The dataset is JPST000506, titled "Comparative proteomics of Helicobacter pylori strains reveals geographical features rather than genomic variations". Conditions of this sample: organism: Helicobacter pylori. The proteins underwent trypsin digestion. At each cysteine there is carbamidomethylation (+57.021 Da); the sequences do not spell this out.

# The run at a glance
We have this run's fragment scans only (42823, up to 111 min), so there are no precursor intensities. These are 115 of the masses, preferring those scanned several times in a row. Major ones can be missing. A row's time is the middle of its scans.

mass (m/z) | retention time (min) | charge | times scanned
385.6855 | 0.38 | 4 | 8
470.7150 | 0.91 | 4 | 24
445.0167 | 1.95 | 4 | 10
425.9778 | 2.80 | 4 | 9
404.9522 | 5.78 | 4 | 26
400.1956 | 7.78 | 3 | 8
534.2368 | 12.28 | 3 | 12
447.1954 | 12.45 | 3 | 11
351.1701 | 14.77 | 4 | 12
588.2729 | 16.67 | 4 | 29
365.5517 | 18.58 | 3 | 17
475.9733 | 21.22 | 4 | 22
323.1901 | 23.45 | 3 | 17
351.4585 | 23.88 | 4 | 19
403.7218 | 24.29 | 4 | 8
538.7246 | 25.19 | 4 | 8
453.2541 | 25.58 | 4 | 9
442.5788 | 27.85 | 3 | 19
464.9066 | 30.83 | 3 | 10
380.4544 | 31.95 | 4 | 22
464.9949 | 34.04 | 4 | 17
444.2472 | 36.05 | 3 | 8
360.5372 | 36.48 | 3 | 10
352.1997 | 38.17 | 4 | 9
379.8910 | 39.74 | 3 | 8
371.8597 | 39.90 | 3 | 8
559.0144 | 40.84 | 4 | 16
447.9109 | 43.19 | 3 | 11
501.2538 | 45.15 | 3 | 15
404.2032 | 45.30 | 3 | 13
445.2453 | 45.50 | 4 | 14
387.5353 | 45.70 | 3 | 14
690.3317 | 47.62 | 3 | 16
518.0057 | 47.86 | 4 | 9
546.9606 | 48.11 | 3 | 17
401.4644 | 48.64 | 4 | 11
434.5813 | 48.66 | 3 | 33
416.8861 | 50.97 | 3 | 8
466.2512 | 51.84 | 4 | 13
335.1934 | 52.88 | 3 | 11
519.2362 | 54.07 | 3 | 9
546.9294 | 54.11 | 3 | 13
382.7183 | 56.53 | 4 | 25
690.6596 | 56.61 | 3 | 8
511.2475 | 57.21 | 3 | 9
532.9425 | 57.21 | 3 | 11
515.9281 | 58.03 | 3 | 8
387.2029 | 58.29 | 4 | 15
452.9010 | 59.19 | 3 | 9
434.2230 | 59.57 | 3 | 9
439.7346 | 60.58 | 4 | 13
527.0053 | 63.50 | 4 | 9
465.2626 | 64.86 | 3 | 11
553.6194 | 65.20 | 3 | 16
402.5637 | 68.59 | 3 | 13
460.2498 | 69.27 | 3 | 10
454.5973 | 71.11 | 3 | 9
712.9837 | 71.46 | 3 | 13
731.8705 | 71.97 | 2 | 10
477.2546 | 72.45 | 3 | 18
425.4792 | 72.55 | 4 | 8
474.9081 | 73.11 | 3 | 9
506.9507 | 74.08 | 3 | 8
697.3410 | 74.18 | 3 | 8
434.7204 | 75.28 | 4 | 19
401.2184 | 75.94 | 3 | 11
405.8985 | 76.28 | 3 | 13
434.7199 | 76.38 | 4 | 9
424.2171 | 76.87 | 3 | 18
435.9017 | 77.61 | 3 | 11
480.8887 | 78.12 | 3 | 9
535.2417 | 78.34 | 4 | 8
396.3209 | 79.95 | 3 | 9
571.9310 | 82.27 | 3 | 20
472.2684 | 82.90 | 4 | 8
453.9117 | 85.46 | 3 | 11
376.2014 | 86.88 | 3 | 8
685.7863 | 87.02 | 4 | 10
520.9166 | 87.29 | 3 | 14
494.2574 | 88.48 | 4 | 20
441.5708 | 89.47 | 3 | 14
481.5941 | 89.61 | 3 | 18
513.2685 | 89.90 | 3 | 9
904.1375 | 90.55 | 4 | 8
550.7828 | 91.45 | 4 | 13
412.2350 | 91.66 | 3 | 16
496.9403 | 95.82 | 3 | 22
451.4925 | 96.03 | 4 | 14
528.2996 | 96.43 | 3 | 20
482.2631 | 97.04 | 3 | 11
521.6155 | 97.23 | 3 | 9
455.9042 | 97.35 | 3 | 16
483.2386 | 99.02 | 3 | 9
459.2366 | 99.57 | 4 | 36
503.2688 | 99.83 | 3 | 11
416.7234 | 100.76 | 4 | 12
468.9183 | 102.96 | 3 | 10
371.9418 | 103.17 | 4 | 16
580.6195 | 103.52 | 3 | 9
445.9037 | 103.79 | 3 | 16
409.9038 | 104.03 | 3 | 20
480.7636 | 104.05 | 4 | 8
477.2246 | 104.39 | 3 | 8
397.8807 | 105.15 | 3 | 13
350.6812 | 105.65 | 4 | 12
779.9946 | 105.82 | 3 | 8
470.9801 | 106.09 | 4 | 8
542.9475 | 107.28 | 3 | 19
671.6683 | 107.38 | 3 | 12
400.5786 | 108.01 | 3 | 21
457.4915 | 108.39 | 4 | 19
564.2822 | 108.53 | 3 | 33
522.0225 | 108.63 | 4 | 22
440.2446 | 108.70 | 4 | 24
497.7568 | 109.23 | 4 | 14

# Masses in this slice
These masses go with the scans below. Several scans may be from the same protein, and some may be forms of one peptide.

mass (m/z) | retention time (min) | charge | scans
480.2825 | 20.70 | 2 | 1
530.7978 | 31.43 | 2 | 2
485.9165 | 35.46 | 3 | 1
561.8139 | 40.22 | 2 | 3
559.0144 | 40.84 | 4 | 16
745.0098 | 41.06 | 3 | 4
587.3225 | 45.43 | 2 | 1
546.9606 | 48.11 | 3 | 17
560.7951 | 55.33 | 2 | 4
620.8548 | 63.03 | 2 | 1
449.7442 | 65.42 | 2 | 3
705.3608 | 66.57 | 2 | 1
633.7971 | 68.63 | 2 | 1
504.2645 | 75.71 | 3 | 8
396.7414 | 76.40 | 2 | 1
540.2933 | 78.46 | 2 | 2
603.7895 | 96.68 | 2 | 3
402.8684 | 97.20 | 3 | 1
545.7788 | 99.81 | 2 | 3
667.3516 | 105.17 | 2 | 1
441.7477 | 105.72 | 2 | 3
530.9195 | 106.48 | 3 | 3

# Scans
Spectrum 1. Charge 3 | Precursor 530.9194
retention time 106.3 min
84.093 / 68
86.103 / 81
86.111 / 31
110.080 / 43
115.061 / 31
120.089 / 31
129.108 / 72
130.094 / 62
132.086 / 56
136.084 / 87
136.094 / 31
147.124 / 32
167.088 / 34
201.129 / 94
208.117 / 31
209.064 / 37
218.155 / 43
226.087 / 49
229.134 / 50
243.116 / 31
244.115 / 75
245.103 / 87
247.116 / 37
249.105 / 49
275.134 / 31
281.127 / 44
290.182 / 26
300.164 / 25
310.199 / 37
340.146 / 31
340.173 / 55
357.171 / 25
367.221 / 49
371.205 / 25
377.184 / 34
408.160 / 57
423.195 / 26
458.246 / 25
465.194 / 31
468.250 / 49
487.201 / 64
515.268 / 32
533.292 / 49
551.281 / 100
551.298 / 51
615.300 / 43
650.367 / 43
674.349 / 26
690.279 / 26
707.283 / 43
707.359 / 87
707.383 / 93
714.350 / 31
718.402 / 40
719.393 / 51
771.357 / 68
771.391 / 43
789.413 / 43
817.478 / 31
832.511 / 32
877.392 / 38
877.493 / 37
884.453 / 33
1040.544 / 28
Peptide: NQPM(+15.99)YGLGVM(+15.99)TGYK
Est. probability: 90%
Competing matches: none close
Protein: Outer membrane protein (B0X41_01985, A0AB36KDL6)
Matched peaks: [(377.18, "y7-H2O^2"), (468.25, "y4"), (487.20, "b4"), (551.28, "y5-CH4SO"), (707.28, "b6"), (714.35, "y6"), (771.36, "y7"), (877.39, "b8"), (884.45, "y8"), (1040.54, "y10-CH4SO")]

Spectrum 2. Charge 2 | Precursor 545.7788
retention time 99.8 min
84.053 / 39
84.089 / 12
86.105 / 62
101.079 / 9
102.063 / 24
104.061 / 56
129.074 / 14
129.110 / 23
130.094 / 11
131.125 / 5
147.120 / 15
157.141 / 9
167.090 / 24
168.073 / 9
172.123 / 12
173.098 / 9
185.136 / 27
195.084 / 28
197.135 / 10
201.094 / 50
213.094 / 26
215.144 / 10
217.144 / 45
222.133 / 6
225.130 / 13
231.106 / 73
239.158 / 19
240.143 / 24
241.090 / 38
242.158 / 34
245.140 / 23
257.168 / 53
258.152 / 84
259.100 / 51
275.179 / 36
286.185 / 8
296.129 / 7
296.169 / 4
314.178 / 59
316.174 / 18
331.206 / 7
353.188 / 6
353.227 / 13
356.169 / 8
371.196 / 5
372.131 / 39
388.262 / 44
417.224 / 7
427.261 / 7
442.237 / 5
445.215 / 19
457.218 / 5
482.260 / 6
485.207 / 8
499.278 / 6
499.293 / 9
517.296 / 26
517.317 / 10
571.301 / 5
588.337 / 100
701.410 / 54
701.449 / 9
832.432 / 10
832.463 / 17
Peptide: EEMLAEIQK
Est. probability: 99%
Competing matches: none close
Protein: Small ribosomal subunit protein uS2 (rpsB, P56009)
Matched peaks: [(388.26, "y3"), (485.21, "b4-H2O"), (499.29, "y4-H2O"), (517.30, "y4"), (571.30, "y5-NH3"), (588.34, "y5"), (701.41, "y6"), (832.46, "y7")]

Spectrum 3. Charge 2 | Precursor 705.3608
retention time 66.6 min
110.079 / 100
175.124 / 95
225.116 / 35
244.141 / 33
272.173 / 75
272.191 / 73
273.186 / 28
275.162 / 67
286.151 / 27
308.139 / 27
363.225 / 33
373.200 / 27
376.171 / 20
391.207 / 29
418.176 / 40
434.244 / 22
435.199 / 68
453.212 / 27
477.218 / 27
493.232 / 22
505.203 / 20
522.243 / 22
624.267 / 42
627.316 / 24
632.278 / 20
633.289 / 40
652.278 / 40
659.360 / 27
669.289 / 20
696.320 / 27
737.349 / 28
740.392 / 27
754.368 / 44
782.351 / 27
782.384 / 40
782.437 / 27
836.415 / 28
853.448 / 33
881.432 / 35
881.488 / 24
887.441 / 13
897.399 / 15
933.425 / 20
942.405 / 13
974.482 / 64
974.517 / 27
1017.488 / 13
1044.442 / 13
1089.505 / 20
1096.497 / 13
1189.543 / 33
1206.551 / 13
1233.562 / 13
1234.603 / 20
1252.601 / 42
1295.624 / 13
Peptide: RYDSFIVHSER picked at isotope +1
Est. probability: 99%
Competing matches: none close
Protein: Periplasmic protein (B0X41_07420, A0AB36KCC8)
Matched peaks: [(286.15, "y2-H2O"), (418.18, "b3-NH3"), (435.20, "b3"), (453.21, "internal VHSE"), (505.20, "b4-NH3"), (627.32, "y5"), (652.28, "b5-NH3"), (669.29, "b5"), (740.39, "y6"), (782.38, "b6"), (974.52, "y8"), (1234.60, "b10"), (1252.60, "y10")]

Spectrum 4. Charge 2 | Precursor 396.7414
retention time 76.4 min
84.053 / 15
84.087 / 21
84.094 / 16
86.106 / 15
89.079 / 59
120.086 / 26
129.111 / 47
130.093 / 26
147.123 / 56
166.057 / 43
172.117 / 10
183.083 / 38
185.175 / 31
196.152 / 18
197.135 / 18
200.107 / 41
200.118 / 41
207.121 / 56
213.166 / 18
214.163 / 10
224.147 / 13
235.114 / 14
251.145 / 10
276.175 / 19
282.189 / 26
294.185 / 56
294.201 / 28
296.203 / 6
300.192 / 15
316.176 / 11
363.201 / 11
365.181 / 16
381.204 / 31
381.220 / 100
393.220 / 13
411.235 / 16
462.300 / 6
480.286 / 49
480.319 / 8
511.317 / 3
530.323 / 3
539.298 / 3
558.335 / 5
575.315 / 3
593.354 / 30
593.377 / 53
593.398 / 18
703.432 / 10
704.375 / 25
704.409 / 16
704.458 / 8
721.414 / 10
Peptide: AQLVSFK
Est. probability: 99%
Competing matches: none close
Protein: Methyl-accepting chemotaxis protein (F7218_01955, A0A7K1NZ06)
Matched peaks: [(200.11, "b2"), (276.18, "y2-H2O"), (294.19, "y2"), (363.20, "y3-H2O"), (381.22, "y3"), (480.29, "y4"), (593.38, "y5"), (703.43, "y6-H2O"), (704.41, "y6-NH3")]

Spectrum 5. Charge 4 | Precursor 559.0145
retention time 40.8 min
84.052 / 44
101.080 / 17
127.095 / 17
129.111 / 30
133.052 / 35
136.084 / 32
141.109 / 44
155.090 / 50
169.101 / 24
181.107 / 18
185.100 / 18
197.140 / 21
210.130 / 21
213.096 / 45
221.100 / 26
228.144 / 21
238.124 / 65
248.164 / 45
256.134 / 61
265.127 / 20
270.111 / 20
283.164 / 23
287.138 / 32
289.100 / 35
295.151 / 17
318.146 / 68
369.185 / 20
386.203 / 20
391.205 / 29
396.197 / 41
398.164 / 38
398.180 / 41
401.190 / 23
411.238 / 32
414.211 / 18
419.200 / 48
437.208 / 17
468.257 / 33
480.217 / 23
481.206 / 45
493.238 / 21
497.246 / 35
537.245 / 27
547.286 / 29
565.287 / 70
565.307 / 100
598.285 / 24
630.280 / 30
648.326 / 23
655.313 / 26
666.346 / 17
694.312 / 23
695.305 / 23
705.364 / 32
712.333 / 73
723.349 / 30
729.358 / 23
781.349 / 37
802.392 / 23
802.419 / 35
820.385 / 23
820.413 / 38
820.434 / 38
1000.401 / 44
Peptide: VPDGQTGGCQPASGTPGTPGYTK
Est. probability: 90%
Competing matches: none close
Protein: Outer membrane protein (B0X41_01985, A0AB36KDL6)
Matched peaks: [(248.16, "y2"), (270.11, "internal PDG"), (287.14, "internal GQT"), (318.15, "internal PGY"), (369.19, "b4"), (468.26, "y4"), (480.22, "b5-NH3"), (497.25, "b5"), (547.29, "y5-H2O"), (565.31, "y5"), (598.29, "b6"), (648.33, "y6-H2O"), (655.31, "b7"), (666.35, "y6"), (694.31, "b8-H2O"), (695.31, "b8-NH3"), (705.36, "y7-H2O"), (712.33, "b8"), (781.35, "y16-NH3^2"), (802.42, "y8-H2O"), (820.41, "y8"), (1000.40, "b10")]

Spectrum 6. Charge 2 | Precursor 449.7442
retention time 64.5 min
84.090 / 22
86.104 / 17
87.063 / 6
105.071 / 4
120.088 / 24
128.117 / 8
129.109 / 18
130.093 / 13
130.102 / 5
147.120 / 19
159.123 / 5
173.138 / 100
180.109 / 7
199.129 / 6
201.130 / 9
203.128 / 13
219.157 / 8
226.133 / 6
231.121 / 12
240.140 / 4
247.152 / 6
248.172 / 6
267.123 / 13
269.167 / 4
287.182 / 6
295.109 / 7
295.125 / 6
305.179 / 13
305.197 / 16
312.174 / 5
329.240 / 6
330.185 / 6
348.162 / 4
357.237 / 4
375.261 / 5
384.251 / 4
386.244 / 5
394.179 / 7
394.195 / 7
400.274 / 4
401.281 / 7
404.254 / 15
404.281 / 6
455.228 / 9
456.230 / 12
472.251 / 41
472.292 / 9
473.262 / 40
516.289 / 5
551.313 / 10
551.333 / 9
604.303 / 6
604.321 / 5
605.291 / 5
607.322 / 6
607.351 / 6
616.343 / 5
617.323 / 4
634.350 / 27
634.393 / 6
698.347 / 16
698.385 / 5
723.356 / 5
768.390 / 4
Peptide: SIM(+15.99)FVGTK
Est. probability: 90%
Competing matches: none close
Protein: Small ribosomal subunit protein uS2 (rpsB, P56009)
Matched peaks: [(305.18, "y3"), (551.31, "y5"), (634.35, "y6-CH4SO"), (698.35, "y6")]

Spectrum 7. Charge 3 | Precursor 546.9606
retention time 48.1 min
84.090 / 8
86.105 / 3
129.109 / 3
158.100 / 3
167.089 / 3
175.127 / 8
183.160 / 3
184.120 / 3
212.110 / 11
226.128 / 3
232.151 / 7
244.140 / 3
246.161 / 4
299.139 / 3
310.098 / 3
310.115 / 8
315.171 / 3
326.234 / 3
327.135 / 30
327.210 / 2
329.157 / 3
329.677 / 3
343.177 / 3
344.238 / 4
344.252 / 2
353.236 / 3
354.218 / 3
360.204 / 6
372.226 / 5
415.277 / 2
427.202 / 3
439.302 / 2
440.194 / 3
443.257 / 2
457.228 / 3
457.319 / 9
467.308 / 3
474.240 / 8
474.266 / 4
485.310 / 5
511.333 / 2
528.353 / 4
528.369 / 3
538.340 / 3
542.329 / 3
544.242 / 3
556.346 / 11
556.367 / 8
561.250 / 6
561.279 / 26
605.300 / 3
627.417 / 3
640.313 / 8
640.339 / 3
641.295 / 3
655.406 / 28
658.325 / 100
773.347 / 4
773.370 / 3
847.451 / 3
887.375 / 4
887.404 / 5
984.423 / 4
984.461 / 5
Peptide: KGSVIAVPNDPSNQGR
Est. probability: 99%
Competing matches: none close
Protein: Lipoprotein (A0A6F8EFL8)
Matched peaks: [(343.18, "y3-NH3"), (354.22, "b4-H2O"), (360.20, "y3"), (372.23, "b4"), (474.24, "y4"), (485.31, "b5"), (528.35, "a6"), (538.34, "b6-H2O"), (544.24, "y5-NH3"), (556.35, "b6"), (561.28, "y5"), (627.42, "a7"), (640.31, "y6-H2O"), (640.34, "b13^2"), (641.30, "y6-NH3"), (655.41, "b7"), (658.33, "y6"), (773.35, "y7"), (887.40, "y8"), (984.46, "y9")]

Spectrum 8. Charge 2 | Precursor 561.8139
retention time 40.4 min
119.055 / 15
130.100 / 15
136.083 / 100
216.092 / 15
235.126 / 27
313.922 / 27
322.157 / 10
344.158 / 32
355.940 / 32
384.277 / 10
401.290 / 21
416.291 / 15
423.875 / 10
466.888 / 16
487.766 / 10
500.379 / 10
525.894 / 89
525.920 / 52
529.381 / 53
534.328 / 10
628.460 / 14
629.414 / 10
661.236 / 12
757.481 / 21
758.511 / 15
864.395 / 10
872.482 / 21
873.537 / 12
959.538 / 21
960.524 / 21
Peptide: YSDEVIIRK
Est. probability: 99%
Competing matches: none close
Protein: Large ribosomal subunit protein uL6 (rplF, P56034)
Matched peaks: [(416.29, "y3"), (529.38, "y4"), (757.48, "y6"), (959.54, "y8")]

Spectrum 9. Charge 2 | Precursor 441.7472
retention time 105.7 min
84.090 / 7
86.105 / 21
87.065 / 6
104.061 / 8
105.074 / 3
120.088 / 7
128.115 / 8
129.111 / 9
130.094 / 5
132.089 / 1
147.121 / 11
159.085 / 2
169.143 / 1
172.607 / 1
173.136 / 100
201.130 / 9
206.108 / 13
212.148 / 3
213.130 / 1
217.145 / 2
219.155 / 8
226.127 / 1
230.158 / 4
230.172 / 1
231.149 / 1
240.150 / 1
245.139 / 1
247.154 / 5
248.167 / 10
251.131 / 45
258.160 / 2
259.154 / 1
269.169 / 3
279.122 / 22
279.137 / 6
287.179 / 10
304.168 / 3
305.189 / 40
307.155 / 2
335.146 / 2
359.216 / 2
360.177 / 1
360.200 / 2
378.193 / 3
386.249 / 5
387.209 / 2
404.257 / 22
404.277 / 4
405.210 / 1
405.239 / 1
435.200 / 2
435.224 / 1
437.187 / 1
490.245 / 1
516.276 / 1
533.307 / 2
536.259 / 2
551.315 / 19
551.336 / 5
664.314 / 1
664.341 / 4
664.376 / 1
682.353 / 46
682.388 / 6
Peptide: SIMFVGTK
Est. probability: 90%
Competing matches: none close
Protein: Small ribosomal subunit protein uS2 (rpsB, P56009)
Matched peaks: [(304.17, "a3"), (404.26, "y4"), (533.31, "y5-H2O"), (551.32, "y5"), (664.34, "y6-H2O"), (682.35, "y6")]

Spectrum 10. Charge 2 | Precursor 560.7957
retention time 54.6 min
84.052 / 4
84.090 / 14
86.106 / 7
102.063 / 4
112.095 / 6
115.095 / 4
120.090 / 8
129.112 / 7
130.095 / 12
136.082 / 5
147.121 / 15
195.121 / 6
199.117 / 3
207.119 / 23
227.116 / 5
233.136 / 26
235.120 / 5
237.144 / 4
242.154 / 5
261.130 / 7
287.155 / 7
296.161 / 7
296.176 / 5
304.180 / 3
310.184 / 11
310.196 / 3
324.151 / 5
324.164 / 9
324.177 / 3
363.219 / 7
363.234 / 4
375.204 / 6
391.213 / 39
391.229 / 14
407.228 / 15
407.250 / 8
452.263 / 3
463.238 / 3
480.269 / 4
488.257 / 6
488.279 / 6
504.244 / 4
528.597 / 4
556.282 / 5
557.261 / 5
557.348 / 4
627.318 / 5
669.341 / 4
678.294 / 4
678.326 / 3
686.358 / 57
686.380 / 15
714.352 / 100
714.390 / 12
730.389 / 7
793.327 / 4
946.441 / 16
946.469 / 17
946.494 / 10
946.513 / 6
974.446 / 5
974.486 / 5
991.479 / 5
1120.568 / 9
Peptide: SFRPPEPYK
Est. probability: 90%
Competing matches: none close
Protein: Large ribosomal subunit protein uL6 (rplF, P56034)
Matched peaks: [(363.22, "a3"), (391.21, "b3"), (407.23, "y3"), (488.26, "b4"), (714.35, "b6"), (730.39, "y6"), (974.49, "b8")]

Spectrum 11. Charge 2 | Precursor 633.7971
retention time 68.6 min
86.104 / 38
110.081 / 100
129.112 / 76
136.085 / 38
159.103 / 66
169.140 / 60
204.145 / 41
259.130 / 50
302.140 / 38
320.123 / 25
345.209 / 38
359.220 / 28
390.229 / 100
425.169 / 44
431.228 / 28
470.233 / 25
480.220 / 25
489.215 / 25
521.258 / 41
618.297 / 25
Peptide: no reliable match

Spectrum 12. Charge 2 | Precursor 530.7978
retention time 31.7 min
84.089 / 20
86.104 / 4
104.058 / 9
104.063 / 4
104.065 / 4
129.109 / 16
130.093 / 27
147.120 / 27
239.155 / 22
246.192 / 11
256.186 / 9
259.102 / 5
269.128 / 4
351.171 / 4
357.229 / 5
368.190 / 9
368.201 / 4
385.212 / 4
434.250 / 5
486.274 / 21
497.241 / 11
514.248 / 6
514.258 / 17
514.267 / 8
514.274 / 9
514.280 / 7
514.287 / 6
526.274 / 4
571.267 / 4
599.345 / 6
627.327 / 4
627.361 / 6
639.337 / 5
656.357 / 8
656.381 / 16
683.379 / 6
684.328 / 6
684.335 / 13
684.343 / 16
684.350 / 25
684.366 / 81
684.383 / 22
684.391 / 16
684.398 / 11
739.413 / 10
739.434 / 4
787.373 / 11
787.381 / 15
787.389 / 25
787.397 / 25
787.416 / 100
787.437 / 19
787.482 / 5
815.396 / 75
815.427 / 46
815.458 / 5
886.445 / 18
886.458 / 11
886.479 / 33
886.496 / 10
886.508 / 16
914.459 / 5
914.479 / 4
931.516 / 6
Peptide: VREELGMVK
Est. probability: 98%
Competing matches: none close
Protein: LPP20 lipoprotein (lpp20, P0A0V0)
Matched peaks: [(357.23, "a3"), (368.19, "b3-NH3"), (385.21, "b3"), (434.25, "y4"), (497.24, "b4-NH3"), (514.26, "b4"), (684.37, "b6"), (787.40, "y7-H2O"), (815.40, "b7"), (886.48, "a8"), (914.48, "b8")]

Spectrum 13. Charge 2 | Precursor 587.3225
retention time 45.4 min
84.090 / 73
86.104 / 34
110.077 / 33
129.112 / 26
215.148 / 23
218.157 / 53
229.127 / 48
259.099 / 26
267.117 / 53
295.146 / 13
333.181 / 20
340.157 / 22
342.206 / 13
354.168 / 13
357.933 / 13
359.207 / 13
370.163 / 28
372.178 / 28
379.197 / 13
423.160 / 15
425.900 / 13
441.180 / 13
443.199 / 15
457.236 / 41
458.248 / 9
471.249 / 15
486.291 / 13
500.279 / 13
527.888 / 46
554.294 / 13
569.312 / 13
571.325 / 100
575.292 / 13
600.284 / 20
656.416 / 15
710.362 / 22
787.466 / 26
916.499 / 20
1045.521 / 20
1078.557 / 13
Peptide: KEEIVEIDAK
Est. probability: 99%
Competing matches: none close
Protein: TIGR00366 family protein (RGC63_03770, A0AAW9KNK0)
Matched peaks: [(333.18, "y3"), (370.16, "b3-NH3"), (500.28, "b4"), (575.29, "y5"), (710.36, "b6-H2O"), (787.47, "y7"), (916.50, "y8"), (1045.52, "y9")]

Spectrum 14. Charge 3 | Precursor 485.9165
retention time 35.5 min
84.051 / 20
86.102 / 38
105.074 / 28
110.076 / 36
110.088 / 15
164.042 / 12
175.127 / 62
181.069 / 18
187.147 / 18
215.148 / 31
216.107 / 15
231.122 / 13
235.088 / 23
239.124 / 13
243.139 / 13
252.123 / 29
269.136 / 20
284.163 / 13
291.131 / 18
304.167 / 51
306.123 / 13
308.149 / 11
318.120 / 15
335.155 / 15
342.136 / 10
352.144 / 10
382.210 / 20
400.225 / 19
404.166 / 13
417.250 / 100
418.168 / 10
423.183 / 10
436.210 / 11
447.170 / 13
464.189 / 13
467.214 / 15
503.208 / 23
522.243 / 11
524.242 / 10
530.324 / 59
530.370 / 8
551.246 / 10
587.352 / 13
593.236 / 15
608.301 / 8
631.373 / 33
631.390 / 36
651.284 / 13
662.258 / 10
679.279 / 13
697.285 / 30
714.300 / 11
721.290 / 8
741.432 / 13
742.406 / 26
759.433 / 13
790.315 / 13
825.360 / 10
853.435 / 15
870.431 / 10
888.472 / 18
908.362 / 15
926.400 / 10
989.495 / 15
Peptide: SQNHTEQTLLER
Est. probability: 99%
Competing matches: none close
Protein: M23 family metallopeptidase (HK440_02850, A0AAE7DU62)
Matched peaks: [(304.17, "y2"), (400.23, "y3-NH3"), (404.17, "b7-H2O^2"), (417.25, "y3"), (530.32, "y4"), (631.37, "y5"), (679.28, "b6-H2O"), (697.29, "b6"), (741.43, "y6-H2O"), (742.41, "y6-NH3"), (759.43, "y6"), (825.36, "b7"), (888.47, "y7"), (926.40, "b8")]

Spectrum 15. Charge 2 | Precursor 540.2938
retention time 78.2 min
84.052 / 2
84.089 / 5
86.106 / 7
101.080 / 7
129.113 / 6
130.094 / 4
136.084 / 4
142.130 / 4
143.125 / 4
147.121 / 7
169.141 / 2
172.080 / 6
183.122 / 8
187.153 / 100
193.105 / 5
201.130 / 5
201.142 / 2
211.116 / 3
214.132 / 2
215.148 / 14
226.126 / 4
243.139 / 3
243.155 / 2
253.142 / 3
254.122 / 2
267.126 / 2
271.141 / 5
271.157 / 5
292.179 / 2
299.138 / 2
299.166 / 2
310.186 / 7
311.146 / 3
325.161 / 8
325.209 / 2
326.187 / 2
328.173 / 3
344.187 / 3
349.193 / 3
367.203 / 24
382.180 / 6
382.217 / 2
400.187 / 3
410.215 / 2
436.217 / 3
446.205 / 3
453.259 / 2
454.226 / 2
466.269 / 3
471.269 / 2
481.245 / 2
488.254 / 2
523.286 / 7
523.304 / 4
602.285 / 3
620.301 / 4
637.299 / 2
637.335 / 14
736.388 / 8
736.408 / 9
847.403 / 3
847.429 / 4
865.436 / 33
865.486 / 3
Peptide: TLEVNGVGYK
Est. probability: 99%
Competing matches: none close
Protein: Large ribosomal subunit protein uL6 (rplF, P56034)
Matched peaks: [(271.14, "internal VNG"), (344.19, "b3"), (349.19, "y3-H2O"), (367.20, "y3"), (400.19, "internal EVNG"), (466.27, "y4"), (481.25, "y9-NH3^2"), (523.29, "y5"), (620.30, "y6-NH3"), (637.34, "y6"), (736.41, "y7"), (847.43, "y8-H2O"), (865.44, "y8")]

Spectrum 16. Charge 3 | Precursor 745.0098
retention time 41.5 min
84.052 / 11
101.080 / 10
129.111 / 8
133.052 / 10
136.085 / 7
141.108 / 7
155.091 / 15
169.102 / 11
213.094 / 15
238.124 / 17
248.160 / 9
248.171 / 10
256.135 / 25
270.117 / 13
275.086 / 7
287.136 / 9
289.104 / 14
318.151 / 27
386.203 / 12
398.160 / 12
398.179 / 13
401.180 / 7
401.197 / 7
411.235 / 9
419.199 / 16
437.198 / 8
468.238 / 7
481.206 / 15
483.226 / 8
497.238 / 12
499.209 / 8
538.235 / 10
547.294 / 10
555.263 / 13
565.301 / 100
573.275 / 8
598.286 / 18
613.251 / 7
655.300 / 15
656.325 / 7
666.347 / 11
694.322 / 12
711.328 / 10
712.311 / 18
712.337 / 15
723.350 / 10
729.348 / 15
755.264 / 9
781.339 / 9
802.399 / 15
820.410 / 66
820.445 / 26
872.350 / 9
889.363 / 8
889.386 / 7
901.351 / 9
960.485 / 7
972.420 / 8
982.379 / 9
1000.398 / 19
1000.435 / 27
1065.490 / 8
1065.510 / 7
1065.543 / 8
Same neutral mass as scan 5, at another charge. Recurring here: that scan's b6, b7, b8, b10, y2, y5, y6 and y8.
Peptide: VPDGQTGGCQPASGTPGTPGYTK
Est. probability: 99%
Competing matches: none close
Protein: Outer membrane protein (B0X41_01985, A0AB36KDL6)
Matched peaks: [(248.16, "y2"), (287.14, "internal GQT"), (468.24, "y4"), (497.24, "b5"), (499.21, "internal PDGQT"), (547.29, "y5-H2O"), (565.30, "y5"), (598.29, "b6"), (655.30, "b7"), (666.35, "y6"), (694.32, "b8-H2O"), (712.34, "b8"), (723.35, "y7"), (781.34, "y16-NH3^2"), (802.40, "y8-H2O"), (820.41, "y8"), (872.35, "b9"), (960.49, "y10-H2O"), (972.42, "a10"), (1000.40, "b10"), (1065.51, "y11")]

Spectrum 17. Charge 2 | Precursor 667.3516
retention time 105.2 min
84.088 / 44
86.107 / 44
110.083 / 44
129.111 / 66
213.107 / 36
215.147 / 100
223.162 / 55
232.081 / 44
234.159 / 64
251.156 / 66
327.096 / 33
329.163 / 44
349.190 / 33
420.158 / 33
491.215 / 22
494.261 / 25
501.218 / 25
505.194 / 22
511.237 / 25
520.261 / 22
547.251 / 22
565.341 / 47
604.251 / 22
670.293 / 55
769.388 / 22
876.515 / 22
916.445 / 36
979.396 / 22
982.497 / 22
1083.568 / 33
Peptide: HLTSACVFLASK
Est. probability: 90%
Competing matches: none close
Protein: TIGR00366 family protein (RGC63_03770, A0AAW9KNK0)
Matched peaks: [(223.16, "a2"), (251.16, "b2"), (565.34, "y5"), (670.29, "b6"), (769.39, "b7"), (916.45, "b8"), (982.50, "y9"), (1083.57, "y10")]

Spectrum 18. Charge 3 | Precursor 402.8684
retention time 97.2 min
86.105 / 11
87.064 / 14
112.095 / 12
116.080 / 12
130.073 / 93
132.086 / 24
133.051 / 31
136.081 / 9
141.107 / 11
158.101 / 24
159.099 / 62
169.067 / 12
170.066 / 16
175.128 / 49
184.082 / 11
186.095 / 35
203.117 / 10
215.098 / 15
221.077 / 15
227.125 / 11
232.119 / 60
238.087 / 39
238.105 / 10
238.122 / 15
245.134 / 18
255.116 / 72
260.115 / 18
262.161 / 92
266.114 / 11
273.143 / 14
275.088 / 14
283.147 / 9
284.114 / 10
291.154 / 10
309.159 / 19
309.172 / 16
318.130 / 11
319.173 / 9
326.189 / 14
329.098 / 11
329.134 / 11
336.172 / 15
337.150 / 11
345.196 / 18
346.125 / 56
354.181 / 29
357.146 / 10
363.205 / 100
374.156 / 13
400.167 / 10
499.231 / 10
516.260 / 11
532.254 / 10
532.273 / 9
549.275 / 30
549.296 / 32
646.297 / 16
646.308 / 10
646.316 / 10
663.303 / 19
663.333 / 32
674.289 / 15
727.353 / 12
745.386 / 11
Peptide: ANCVVNWTSR
Est. probability: 90%
Competing matches: none close
Protein: Outer membrane protein (B0X41_01985, A0AB36KDL6)
Matched peaks: [(329.10, "b3-NH3"), (346.13, "b3"), (363.21, "y3"), (532.25, "y4-NH3"), (549.28, "y4"), (646.30, "y5-NH3"), (663.33, "y5")]

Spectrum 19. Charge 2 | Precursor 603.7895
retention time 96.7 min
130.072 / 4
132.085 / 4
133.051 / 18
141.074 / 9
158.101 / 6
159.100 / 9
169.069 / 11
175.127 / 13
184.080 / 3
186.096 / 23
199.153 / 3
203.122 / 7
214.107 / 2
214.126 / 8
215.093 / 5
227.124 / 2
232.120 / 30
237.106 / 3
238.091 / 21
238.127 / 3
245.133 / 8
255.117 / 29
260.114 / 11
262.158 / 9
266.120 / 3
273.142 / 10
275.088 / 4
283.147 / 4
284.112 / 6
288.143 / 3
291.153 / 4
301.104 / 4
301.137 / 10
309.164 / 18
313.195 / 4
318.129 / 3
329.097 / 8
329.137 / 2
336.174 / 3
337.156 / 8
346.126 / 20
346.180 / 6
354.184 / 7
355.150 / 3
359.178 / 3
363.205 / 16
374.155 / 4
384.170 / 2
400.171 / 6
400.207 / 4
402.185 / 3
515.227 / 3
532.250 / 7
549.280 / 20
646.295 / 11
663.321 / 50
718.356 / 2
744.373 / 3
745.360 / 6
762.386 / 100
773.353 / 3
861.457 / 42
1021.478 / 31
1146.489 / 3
Same neutral mass as scan 18, at another charge. The peaks in common include that scan's y3, y4 and y5.
Peptide: ANCVVNWTSR
Est. probability: 99%
Competing matches: none close
Protein: Outer membrane protein (B0X41_01985, A0AB36KDL6)
Matched peaks: [(318.13, "a3"), (329.10, "b3-NH3"), (363.21, "y3"), (532.25, "y4-NH3"), (549.28, "y4"), (646.30, "y5-NH3"), (663.32, "y5"), (744.37, "y6-H2O"), (745.36, "y6-NH3"), (762.39, "y6"), (861.46, "y7"), (1021.48, "y8")]

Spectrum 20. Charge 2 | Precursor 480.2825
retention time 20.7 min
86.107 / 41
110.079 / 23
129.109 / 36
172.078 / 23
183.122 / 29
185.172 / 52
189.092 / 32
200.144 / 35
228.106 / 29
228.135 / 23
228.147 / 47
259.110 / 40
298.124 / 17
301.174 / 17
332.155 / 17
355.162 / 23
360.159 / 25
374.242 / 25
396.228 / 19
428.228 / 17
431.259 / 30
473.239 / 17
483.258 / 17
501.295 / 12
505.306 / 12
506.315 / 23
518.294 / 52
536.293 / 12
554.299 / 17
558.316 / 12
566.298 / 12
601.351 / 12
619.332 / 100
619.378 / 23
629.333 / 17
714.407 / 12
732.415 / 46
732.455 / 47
Peptide: GAVITSGNIK
Est. probability: 99%
Competing matches: none close
Protein: Outer membrane protein (HGK51_05195, A0ABD7CDV8)
Matched peaks: [(228.14, "b3"), (301.17, "y6-H2O^2"), (374.24, "y3"), (431.26, "y4"), (518.29, "y5"), (619.33, "y6"), (714.41, "y7-H2O"), (732.42, "y7")]

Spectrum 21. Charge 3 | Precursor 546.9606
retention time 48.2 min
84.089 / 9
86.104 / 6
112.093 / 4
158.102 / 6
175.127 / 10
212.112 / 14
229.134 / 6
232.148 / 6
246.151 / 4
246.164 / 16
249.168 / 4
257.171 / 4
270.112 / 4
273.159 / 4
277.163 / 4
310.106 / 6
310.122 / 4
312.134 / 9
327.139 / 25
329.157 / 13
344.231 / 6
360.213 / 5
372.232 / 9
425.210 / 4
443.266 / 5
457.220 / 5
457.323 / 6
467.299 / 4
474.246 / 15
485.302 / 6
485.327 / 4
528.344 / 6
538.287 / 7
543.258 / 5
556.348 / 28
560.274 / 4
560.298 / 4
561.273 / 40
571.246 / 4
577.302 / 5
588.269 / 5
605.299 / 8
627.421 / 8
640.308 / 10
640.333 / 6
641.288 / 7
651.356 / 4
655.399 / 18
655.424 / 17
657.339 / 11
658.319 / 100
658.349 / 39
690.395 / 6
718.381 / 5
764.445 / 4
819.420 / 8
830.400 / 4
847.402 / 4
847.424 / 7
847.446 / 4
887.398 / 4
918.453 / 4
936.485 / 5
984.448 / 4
Same precursor as scan 7 and at about the same time. Recurring here: scan 7's b5, b6, b13^2, y4, y5, y6, y8 and y9.
Peptide: KGSVIAVPNDPSNQGR
Est. probability: 99%
Competing matches: none close
Protein: Lipoprotein (A0A6F8EFL8)
Matched peaks: [(273.16, "b3"), (457.22, "y4-NH3"), (467.30, "b5-H2O"), (474.25, "y4"), (485.30, "b5"), (543.26, "y5-H2O"), (556.35, "b6"), (561.27, "y5"), (627.42, "a7"), (640.31, "y6-H2O"), (640.33, "b13^2"), (641.29, "y6-NH3"), (655.42, "b7"), (658.32, "y6"), (718.38, "y14-H2O^2"), (887.40, "y8"), (984.45, "y9")]

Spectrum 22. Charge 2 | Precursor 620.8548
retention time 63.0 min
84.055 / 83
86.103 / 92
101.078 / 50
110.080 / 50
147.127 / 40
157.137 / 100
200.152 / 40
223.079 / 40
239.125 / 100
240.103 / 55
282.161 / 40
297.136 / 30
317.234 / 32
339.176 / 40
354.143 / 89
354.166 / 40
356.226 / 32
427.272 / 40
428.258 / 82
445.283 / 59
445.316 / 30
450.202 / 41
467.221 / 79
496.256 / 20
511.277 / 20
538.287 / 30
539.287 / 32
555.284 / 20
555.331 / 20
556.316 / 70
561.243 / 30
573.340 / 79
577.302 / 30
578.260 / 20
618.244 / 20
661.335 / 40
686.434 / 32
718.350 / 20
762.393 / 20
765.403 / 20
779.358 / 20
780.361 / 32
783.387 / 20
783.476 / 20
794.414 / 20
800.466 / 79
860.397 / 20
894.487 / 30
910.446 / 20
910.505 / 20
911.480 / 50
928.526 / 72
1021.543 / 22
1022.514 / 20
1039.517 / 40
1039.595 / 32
Peptide: AIQQNLQQGLK
Est. probability: 99%
Competing matches: none close
Protein: Outer membrane protein (HGK51_05195, A0ABD7CDV8)
Matched peaks: [(428.26, "y4-NH3"), (445.28, "y4"), (555.28, "b5"), (556.32, "y5-NH3"), (573.34, "y5"), (800.47, "y7"), (911.48, "y8-NH3"), (928.53, "y8")]

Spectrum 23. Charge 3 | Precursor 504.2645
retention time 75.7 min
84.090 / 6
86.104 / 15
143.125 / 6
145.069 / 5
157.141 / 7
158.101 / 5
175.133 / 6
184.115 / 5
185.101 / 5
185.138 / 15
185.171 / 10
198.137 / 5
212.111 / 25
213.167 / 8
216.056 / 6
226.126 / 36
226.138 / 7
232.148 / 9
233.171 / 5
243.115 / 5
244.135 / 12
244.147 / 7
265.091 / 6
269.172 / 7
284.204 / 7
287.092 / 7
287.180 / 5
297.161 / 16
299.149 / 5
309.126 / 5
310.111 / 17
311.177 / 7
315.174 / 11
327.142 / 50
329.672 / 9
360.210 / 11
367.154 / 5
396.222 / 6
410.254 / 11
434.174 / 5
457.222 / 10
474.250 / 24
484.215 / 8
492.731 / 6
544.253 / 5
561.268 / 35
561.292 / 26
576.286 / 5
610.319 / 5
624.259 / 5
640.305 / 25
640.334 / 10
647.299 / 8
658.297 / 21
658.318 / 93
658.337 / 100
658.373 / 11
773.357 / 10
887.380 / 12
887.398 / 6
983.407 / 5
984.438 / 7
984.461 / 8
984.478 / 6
Compared with scan 7, the neutral mass is about 128.09 Da lighter. Shared peaks include that scan's y4, y5, y6, y7, y8 and y9.
Peptide: GSVIAVPNDPSNQGR
Est. probability: 90%
Competing matches: none close
Protein: Lipoprotein (A0A6F8EFL8)
Matched peaks: [(329.67, "y6^2"), (457.22, "y4-NH3"), (474.25, "y4"), (484.22, "y9-NH3^2"), (492.73, "y9^2"), (544.25, "y5-NH3"), (561.27, "y5"), (640.31, "y6-H2O"), (658.32, "y6"), (773.36, "y7"), (887.40, "y8"), (984.46, "y9")]

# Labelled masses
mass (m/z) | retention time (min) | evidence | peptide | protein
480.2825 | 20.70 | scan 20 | GAVITSGNIK | Outer membrane protein (A0ABD7CDV8)
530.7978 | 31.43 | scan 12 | VREELGMVK | lpp20
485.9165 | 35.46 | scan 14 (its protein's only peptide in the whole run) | SQNHTEQTLLER | M23 family metallopeptidase (A0AAE7DU62) (rests on one peptide)
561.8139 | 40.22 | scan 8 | YSDEVIIRK | rplF
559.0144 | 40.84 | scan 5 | VPDGQTGGCQPASGTPGTPGYTK | Outer membrane protein (A0AB36KDL6)
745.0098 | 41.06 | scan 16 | VPDGQTGGCQPASGTPGTPGYTK | Outer membrane protein (A0AB36KDL6)
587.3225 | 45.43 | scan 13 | KEEIVEIDAK | TIGR00366 family protein (A0AAW9KNK0)
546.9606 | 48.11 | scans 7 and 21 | KGSVIAVPNDPSNQGR | Lipoprotein (A0A6F8EFL8)
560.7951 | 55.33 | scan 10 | SFRPPEPYK | rplF
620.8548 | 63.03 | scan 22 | AIQQNLQQGLK | Outer membrane protein (A0ABD7CDV8)
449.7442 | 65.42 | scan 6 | SIM(+15.99)FVGTK | rpsB
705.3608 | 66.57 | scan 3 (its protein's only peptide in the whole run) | RYDSFIVHSER picked at isotope +1 | Periplasmic protein (A0AB36KCC8) (rests on one peptide)
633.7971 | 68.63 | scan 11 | unknown | -
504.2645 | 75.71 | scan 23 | GSVIAVPNDPSNQGR | Lipoprotein (A0A6F8EFL8)
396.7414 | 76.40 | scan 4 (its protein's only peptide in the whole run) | AQLVSFK | Methyl-accepting chemotaxis protein (A0A7K1NZ06) (rests on one peptide)
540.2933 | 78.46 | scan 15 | TLEVNGVGYK | rplF
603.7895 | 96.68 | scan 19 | ANCVVNWTSR | Outer membrane protein (A0AB36KDL6)
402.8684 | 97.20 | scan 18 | ANCVVNWTSR | Outer membrane protein (A0AB36KDL6)
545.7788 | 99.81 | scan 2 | EEMLAEIQK | rpsB
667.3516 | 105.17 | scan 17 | HLTSACVFLASK | TIGR00366 family protein (A0AAW9KNK0)
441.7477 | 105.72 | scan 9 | SIMFVGTK | rpsB
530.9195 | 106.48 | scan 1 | NQPM(+15.99)YGLGVM(+15.99)TGYK | Outer membrane protein (A0AB36KDL6)

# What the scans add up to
- Scans 1, 5, 16, 18 and 19: 3 peptides of Outer membrane protein (B0X41_01985, A0AB36KDL6). These scans cover residues 105-137 and 150-163 of its 388 residues.
- Scans 2, 6 and 9: 2 peptides of Small ribosomal subunit protein uS2 (rpsB, P56009). These scans cover residues 64-71 and 249-257 of its 264 residues.
- Scans 7, 21 and 23: 2 peptides of Lipoprotein (A0A6F8EFL8). These scans cover residues 134-149 of its 271 residues.
- Scans 8, 10 and 15: 3 peptides of Large ribosomal subunit protein uL6 (rplF, P56034). These scans cover residues 86-95, 149-157 and 163-171 of its 178 residues.
- Scans 13 and 17: 2 peptides of TIGR00366 family protein (RGC63_03770, A0AAW9KNK0). These scans cover residues 6-17 and 216-225 of its 454 residues.
- Scans 20 and 22: 2 peptides of Outer membrane protein (HGK51_05195, A0ABD7CDV8). These scans cover residues 108-117 and 468-478 of its 511 residues.